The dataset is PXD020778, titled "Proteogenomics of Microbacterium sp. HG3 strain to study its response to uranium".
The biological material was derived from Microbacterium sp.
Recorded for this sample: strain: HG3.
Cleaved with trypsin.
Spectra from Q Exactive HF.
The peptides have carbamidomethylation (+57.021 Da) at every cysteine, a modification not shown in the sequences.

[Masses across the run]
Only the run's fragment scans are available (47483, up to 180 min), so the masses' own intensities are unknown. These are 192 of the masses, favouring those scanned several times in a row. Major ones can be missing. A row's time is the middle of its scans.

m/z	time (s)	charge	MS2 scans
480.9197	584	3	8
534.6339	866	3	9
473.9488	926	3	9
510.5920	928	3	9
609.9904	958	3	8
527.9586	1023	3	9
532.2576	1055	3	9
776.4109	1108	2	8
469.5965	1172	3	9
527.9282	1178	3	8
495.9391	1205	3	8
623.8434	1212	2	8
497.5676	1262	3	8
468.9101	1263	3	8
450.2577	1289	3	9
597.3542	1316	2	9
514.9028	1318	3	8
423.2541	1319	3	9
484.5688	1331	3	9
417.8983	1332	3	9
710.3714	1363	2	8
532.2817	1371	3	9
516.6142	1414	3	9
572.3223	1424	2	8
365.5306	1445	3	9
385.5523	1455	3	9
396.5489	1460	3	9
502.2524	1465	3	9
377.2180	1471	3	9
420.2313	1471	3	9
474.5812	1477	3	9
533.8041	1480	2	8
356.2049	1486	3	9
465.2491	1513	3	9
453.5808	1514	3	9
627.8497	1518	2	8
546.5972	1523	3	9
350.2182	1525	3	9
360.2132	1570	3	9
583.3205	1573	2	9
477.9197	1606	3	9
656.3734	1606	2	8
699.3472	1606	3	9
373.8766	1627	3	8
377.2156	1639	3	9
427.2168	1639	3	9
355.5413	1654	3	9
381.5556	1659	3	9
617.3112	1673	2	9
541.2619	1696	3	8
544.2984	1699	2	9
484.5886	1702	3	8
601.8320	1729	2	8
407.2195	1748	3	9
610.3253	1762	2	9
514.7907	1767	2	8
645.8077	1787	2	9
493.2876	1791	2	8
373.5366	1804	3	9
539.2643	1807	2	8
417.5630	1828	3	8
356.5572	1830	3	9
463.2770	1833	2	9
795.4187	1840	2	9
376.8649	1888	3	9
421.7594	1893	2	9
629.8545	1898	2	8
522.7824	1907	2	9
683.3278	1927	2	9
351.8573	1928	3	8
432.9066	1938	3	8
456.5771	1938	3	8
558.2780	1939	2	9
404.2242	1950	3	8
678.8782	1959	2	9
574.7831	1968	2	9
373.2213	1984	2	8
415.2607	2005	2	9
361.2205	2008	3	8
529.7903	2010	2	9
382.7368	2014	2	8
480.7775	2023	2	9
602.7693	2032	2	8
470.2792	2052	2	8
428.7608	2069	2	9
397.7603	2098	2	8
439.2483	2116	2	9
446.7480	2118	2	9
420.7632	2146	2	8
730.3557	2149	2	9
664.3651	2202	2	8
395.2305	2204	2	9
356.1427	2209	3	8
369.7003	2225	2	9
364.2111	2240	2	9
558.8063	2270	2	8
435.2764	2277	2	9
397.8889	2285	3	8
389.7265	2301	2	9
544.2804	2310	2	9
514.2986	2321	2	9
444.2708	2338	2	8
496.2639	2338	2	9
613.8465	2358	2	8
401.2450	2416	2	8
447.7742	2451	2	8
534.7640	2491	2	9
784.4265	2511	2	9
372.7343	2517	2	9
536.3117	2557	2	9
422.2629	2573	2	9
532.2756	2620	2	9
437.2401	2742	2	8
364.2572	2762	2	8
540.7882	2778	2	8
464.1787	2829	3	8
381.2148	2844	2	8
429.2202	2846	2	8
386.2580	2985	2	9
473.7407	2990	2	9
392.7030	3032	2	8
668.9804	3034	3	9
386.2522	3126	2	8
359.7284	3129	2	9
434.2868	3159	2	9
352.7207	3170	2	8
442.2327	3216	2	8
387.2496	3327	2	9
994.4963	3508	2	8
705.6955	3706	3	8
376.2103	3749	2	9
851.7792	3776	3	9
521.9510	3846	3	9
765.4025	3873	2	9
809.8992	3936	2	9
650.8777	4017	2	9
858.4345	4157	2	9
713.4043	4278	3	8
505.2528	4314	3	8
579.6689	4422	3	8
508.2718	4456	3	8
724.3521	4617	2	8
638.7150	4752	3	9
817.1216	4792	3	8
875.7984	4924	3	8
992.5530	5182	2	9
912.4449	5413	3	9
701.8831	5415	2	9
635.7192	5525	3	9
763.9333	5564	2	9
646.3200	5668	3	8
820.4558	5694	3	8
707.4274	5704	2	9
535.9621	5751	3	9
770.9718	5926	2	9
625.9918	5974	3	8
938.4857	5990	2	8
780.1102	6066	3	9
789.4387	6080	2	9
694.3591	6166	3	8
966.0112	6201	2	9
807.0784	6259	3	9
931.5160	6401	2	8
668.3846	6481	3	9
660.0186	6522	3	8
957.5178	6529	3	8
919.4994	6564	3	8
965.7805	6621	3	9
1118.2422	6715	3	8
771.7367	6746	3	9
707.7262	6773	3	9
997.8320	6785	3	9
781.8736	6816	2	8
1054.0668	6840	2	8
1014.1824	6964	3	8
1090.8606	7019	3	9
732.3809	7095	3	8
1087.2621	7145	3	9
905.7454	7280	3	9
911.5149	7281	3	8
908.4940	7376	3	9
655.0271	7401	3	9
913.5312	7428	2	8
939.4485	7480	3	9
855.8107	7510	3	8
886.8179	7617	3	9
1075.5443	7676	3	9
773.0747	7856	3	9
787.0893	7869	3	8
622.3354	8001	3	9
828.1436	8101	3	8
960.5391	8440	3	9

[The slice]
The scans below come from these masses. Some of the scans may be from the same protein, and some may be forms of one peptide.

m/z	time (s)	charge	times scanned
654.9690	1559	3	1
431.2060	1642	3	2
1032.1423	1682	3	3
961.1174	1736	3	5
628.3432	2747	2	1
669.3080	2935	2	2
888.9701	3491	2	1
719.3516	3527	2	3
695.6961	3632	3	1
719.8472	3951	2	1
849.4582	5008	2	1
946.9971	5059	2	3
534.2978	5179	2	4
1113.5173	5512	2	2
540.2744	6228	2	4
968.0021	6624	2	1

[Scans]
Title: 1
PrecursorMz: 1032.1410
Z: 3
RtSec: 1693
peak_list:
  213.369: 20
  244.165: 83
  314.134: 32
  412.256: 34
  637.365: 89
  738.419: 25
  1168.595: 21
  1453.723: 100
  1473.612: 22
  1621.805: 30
Leading candidate: PESPADETESNTGGTPAPSTGSGTQTPQPAPK (prob. 90%)
Identified fragments:
1453.72 y15
637.37 y6
244.17 y2
412.26 y4
314.13 b3
1621.81 y17
738.42 y7
1168.60 y12

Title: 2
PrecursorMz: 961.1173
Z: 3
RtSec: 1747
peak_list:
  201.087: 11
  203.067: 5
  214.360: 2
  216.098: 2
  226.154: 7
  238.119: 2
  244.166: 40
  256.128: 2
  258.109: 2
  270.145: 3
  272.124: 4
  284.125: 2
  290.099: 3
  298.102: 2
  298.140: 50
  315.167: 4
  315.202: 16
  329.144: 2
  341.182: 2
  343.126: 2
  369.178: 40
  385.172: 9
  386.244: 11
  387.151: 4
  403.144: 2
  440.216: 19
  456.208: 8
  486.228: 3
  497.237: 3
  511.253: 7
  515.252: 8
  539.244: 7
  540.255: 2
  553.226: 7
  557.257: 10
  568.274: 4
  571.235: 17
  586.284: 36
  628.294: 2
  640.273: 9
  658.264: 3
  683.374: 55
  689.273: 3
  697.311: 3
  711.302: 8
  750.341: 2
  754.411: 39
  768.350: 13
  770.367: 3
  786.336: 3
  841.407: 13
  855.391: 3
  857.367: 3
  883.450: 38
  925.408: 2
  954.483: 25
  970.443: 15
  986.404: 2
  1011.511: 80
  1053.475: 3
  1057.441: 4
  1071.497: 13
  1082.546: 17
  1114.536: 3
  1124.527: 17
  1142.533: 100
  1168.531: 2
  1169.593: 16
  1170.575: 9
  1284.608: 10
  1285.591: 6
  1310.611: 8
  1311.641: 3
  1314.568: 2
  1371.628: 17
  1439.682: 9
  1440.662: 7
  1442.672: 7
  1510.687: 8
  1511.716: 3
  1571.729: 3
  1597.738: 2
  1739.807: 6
Leading candidate: KADAEAPSAETAPAEASDSAGAEAPAEAAPK (prob. 99%)
Identified fragments:
1142.53 b12
1011.51 y11
683.37 y7
298.14 b3-NH3
369.18 b4-NH3
244.17 y2
754.41 y8
883.45 y9
586.28 b6
954.48 y10
440.22 internal PAEAA
571.24 internal PAEASD
1082.55 y12
1371.63 y15
1124.53 b12-H2O
1169.59 y13
315.20 y3
970.44 b10
841.41 b9
1071.50 b11
386.24 y4
201.09 internal AE
1284.61 y14
557.26 internal PSAETA
1439.68 b15
385.17 internal EAPS
515.25 b5
1310.61 b14
1510.69 b16
456.21 internal PAEAS
1442.67 y16
226.15 y2-H2O
1739.81 y19
203.07 internal SD
315.17 b3
272.12 internal AEA
568.27 b6-H2O
387.15 internal ADAE
270.15 internal TAP
497.24 b5-H2O
1053.48 b11-H2O
290.10 internal SDS
1571.73 y17
770.37 b8
1114.54 a12
329.14 internal AGAE
256.13 internal APS
1597.74 b17
341.18 internal TAPA
258.11 internal ADA
238.12 internal APS-H2O
403.14 internal EASD
216.10 internal SAG

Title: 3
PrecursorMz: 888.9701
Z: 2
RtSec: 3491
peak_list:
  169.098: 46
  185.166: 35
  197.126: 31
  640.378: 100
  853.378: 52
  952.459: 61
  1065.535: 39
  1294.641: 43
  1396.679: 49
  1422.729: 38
Leading candidate: QLLQQTLVSSGTMTNR (prob. 90%)
From: MarR family transcriptional regulator (NMQ05_05980, A0ACD4B8U5, Microbacterium maritypicum)
Identified fragments:
952.46 y9
853.38 y8
1294.64 y12
1065.54 y10
1422.73 y13

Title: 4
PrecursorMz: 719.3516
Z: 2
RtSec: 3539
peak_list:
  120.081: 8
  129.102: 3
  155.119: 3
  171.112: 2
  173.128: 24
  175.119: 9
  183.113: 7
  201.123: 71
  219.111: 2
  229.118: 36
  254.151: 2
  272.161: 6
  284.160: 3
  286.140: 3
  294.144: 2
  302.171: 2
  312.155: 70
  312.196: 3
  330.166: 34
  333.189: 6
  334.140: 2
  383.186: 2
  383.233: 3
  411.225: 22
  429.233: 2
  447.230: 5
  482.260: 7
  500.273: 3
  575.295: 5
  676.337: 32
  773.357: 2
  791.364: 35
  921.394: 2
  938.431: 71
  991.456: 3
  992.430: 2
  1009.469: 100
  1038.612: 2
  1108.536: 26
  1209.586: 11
Leading candidate: DLTVAFDTQNGTR (prob. 99%)
From: ABC transporter ATP-binding protein (MLI01_17740, A0A4Y4B7W5, Microbacterium maritypicum)
Identified fragments:
1009.47 y9
938.43 y8
201.12 a2
312.16 b3-H2O
229.12 b2
791.36 y7
330.17 b3
676.34 y6
1108.54 y10
411.23 b4-H2O
1209.59 y11
175.12 y1
120.08 immonium F
482.26 b5-H2O
272.16 internal TVA
333.19 y3
447.23 y4
575.30 y5
500.27 b5
429.23 b4
171.11 internal VA
334.14 internal AFD
254.15 internal TVA-H2O
773.36 y7-H2O
302.17 a3
219.11 internal AF

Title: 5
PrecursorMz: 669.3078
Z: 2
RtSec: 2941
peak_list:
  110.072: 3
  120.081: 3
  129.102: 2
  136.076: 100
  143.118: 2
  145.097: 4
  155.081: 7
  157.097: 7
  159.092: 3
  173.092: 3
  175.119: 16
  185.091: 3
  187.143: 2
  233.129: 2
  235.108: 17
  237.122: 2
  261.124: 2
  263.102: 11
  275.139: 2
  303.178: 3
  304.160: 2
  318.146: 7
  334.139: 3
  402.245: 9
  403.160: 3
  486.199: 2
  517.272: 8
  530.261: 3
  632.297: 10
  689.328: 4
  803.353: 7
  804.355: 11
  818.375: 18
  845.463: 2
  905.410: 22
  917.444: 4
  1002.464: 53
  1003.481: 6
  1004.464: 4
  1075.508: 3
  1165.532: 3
Leading candidate: ATYPSWDDVQR (prob. 99%)
From: M23 family metallopeptidase (F6W70_12450, A0AAD3X0R0, Microbacterium maritypicum)
Identified fragments:
136.08 immonium Y
1002.46 y8
905.41 y7
818.38 y6
175.12 y1
632.30 y5
402.25 y3
517.27 y4
318.15 b3-H2O
157.10 internal PS-CO
155.08 b2-H2O
145.10 a2
185.09 internal PS
173.09 b2
303.18 y2
159.09 immonium W
1165.53 y9
486.20 internal PSWD
233.13 internal YP-CO
261.12 internal YP

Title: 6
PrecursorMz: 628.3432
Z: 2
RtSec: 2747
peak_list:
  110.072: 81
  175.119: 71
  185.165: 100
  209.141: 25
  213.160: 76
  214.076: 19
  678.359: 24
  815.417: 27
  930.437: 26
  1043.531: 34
Leading candidate: VILDHMASLTR (prob. 99%)
From: ABC transporter ATP-binding protein (MLI01_17740, A0A4Y4B7W5, Microbacterium maritypicum)
Identified fragments:
185.17 a2
110.07 immonium H
213.16 b2
175.12 y1
1043.53 y9
815.42 y7
930.44 y8
678.36 y6

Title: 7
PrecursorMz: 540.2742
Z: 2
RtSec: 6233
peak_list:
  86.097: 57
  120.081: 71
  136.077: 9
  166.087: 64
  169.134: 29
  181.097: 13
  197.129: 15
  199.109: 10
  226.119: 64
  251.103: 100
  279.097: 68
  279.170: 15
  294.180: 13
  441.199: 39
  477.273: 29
Leading candidate: DYVPQPTLF (prob. 99%)
Identified fragments:
251.10 a2
120.08 immonium F
279.10 b2
166.09 y1
226.12 internal PQ
86.10 immonium L/I
169.13 internal VP-CO
477.27 y4
197.13 internal VP
279.17 y2
181.10 internal PT-H2O
199.11 internal PT
136.08 immonium Y

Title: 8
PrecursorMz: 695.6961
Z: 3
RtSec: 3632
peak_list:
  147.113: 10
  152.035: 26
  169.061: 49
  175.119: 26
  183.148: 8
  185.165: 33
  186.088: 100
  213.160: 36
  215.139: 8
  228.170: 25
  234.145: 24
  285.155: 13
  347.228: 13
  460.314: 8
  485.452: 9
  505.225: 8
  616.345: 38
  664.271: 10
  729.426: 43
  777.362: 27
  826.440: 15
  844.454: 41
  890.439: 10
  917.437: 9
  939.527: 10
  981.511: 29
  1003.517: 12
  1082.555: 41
Leading candidate: DRGTSM[Oxidation]LLITHDLGLAAER (prob. 99%)
From: ABC transporter ATP-binding protein (MLI01_17740, A0A4Y4B7W5, Microbacterium maritypicum)
Identified fragments:
729.43 y7
844.45 y8
1082.56 y10
616.35 y6
981.51 y9
777.36 b7
175.12 y1
826.44 y8-H2O
1003.52 b9
890.44 b8
939.53 b9-CH4SO
664.27 b6
215.14 internal IT

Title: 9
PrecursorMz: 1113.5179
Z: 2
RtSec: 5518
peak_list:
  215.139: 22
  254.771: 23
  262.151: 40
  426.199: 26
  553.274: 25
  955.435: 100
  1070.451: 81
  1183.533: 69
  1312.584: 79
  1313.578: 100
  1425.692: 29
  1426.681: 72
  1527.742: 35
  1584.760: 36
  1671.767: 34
Leading candidate: LEDPTSGTIEIDGMDVSGFSR (prob. 90%)
From: ABC transporter ATP-binding protein (MLI01_17740, A0A4Y4B7W5, Microbacterium maritypicum)
Identified fragments:
955.44 y9
1313.58 y12 isotope
1070.45 y10
1312.58 y12
1183.53 y11
262.15 y2
1425.69 y13
553.27 y5
215.14 a2

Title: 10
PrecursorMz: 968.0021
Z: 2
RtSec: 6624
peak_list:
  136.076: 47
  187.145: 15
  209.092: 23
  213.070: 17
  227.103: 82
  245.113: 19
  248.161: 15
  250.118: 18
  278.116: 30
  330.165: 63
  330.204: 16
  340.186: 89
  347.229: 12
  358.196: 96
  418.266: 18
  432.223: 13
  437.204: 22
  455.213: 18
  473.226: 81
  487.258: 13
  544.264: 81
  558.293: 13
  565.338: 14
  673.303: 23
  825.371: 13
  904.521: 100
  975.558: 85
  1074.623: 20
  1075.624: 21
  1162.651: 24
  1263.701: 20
Leading candidate: [Acetyl]-TTIDAETSVAPLEFAVTK (prob. 99%)
Identified fragments:
904.52 y8
358.20 b3
340.19 b3-H2O
975.56 y9
227.10 b2-H2O
544.26 b5
473.23 b4
330.17 internal TID
673.30 b6
1075.62 y10 isotope
1074.62 y10
245.11 b2
418.27 y4
455.21 b4-H2O
330.20 a3
248.16 y2
565.34 y5
487.26 internal PLEF
558.29 internal PLEFA
347.23 y3

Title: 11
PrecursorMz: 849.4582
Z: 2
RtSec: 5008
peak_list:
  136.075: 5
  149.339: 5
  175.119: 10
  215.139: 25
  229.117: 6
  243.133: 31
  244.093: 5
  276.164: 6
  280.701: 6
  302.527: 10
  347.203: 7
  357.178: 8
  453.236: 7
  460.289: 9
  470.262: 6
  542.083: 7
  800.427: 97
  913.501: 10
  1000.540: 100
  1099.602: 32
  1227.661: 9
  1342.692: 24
Leading candidate: ELLDQVSLPQDLATR (prob. 99%)
From: ABC transporter ATP-binding protein (MLI01_17740, A0A4Y4B7W5, Microbacterium maritypicum)
Identified fragments:
1000.54 y9
800.43 y7
1099.60 y10
243.13 b2
215.14 a2
1342.69 y12
913.50 y8
175.12 y1
460.29 y4
1227.66 y11
357.18 internal LDQ
453.24 b4-H2O
347.20 y3
276.16 y2
470.26 internal LLDQ
229.12 internal LD
244.09 internal DQ

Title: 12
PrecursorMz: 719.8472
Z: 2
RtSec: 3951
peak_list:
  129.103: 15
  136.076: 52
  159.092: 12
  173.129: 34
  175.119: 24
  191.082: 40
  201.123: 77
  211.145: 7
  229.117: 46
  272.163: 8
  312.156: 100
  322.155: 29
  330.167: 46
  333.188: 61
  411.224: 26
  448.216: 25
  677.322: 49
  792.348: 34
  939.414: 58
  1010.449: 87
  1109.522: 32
Against scan 4, the neutral mass is about 0.99 Da heavier. Recurring here: that scan's b2, b3, y1 and y3. Moved by the same mass: that scan's y4 to 448.22, y6 to 677.32, y7 to 792.35, y8 to 939.41, y9 to 1010.45.
Leading candidate: DLTVAFDTQN[Deamidated]GTR (prob. 99%)
From: ABC transporter ATP-binding protein (MLI01_17740, A0A4Y4B7W5, Microbacterium maritypicum)
Identified fragments:
312.16 b3-H2O
1010.45 y9
201.12 a2
333.19 y3
939.41 y8
677.32 y6
229.12 b2
330.17 b3
792.35 y7
1109.52 y10
411.22 b4-H2O
448.22 y4
175.12 y1

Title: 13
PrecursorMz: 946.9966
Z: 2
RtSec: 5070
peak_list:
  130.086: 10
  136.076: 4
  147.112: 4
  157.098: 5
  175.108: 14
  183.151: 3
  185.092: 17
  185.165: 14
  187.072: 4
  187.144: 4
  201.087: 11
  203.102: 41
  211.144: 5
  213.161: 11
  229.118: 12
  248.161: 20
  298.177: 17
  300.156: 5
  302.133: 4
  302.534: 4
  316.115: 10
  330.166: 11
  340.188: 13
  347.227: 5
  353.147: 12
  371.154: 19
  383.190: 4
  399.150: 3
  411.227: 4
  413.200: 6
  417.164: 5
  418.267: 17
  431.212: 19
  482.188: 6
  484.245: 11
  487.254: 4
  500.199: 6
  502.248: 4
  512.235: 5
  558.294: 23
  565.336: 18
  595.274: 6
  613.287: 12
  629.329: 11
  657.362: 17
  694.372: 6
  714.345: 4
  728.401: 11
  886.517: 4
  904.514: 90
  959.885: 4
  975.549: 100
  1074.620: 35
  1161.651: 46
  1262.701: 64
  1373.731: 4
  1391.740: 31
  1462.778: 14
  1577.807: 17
Relative to scan 10, the neutral mass is about 42.01 Da lighter. Shared peaks include that scan's y2, y3, y4, y5, y8, y9 and y10. Moved by the same mass: that scan's b2 to 203.10, b4 to 431.21, b5 to 502.25.
Leading candidate: TTIDAETSVAPLEFAVTK (prob. 99%)
Identified fragments:
975.55 y9
904.51 y8
1262.70 y12
1161.65 y11
203.10 b2
1074.62 y10
1391.74 y13
558.29 internal PLEFA
248.16 y2
431.21 b4
565.34 y5
1577.81 y15
185.09 b2-H2O
418.27 y4
657.36 internal PLEFAV
298.18 b3-H2O
1462.78 y14
175.11 a2
340.19 internal PLE
613.29 b6-H2O
229.12 internal ID
484.25 b5-H2O
330.17 internal TID
201.09 internal AE
130.09 y1-NH3
316.12 internal DAE
413.20 b4-H2O
694.37 y6
417.16 internal DAET
300.16 internal IDA
347.23 y3
211.14 internal PL
487.25 internal PLEF
411.23 internal APLE
187.07 internal DA
502.25 b5
1373.73 y13-H2O
302.13 internal AET
147.11 y1
183.15 internal PL-CO

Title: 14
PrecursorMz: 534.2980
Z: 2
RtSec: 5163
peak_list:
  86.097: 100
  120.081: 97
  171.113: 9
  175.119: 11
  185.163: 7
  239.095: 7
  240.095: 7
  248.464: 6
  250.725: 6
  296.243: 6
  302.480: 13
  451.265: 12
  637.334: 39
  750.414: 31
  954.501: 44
Leading candidate: IGFLADYLR (prob. 99%)
Identified fragments:
86.10 immonium L/I
120.08 immonium F
954.50 y8
637.33 y5
750.41 y6
451.27 y3
175.12 y1
171.11 b2

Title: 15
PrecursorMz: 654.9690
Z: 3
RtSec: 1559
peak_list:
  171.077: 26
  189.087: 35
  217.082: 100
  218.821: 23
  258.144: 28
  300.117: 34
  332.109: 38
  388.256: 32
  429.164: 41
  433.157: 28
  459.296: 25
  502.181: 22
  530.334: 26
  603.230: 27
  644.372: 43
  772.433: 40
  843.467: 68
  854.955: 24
Leading candidate: TDDTSTPSDEAAQNAALQK (prob. 99%)
Identified fragments:
217.08 b2
843.47 y8
644.37 y6
429.16 internal PSDE
772.43 y7
332.11 b3
189.09 a2
300.12 internal PSD
388.26 y3
258.14 y2-NH3
433.16 b4
603.23 b6-H2O
530.33 y5
459.30 y4
502.18 b5-H2O

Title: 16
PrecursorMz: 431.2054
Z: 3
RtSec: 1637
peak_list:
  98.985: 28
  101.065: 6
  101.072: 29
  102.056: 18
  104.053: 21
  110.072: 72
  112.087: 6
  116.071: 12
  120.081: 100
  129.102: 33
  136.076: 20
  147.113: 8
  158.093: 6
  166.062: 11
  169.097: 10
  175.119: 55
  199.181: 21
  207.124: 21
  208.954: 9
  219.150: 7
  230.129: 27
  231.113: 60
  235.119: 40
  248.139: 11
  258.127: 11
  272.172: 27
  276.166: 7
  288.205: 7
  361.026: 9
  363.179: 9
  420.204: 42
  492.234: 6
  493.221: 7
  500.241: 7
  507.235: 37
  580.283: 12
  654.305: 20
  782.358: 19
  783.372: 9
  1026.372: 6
Leading candidate: QFPHQFSGGMR (prob. 99%)
From: ABC transporter ATP-binding protein (MLI01_17740, A0A4Y4B7W5, Microbacterium maritypicum)
Identified fragments:
120.08 immonium F
110.07 immonium H
175.12 y1
420.20 y4
235.12 internal PH
507.24 y5
101.07 a1
207.12 internal PH-CO
104.05 immonium M
654.31 y6
782.36 y7
248.14 a2
258.13 b2-H2O
363.18 y3
493.22 b4-NH3
492.23 b4-H2O
112.09 immonium R-NH3
158.09 y1-NH3

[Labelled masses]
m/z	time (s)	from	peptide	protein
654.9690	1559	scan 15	TDDTSTPSDEAAQNAALQK	-
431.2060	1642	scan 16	QFPHQFSGGMR	ABC transporter ATP-binding protein (A0A4Y4B7W5)
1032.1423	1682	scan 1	PESPADETESNTGGTPAPSTGSGTQTPQPAPK	-
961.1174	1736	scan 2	KADAEAPSAETAPAEASDSAGAEAPAEAAPK	-
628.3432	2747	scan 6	VILDHMASLTR	ABC transporter ATP-binding protein (A0A4Y4B7W5)
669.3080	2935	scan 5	ATYPSWDDVQR	M23 family metallopeptidase (A0AAD3X0R0)
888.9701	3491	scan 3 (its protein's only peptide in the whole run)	QLLQQTLVSSGTMTNR	MarR family transcriptional regulator (A0ACD4B8U5) (rests on one peptide)
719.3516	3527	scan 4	DLTVAFDTQNGTR	ABC transporter ATP-binding protein (A0A4Y4B7W5)
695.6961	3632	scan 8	DRGTSM[Oxidation]LLITHDLGLAAER	ABC transporter ATP-binding protein (A0A4Y4B7W5)
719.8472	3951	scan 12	DLTVAFDTQN[Deamidated]GTR	ABC transporter ATP-binding protein (A0A4Y4B7W5)
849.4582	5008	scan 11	ELLDQVSLPQDLATR	ABC transporter ATP-binding protein (A0A4Y4B7W5)
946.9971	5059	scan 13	TTIDAETSVAPLEFAVTK	-
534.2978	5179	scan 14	IGFLADYLR	-
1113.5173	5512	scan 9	LEDPTSGTIEIDGMDVSGFSR	ABC transporter ATP-binding protein (A0A4Y4B7W5)
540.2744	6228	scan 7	DYVPQPTLF	-
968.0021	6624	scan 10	[Acetyl]-TTIDAETSVAPLEFAVTK	-

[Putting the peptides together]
- Scans 4, 6, 8, 9, 11, 12 and 16: 6 peptides of ABC transporter ATP-binding protein (MLI01_17740, A0A4Y4B7W5, Microbacterium maritypicum). These scans cover residues 13-25, 155-165, 197-226, 350-370 and 422-436 of its 554 residues.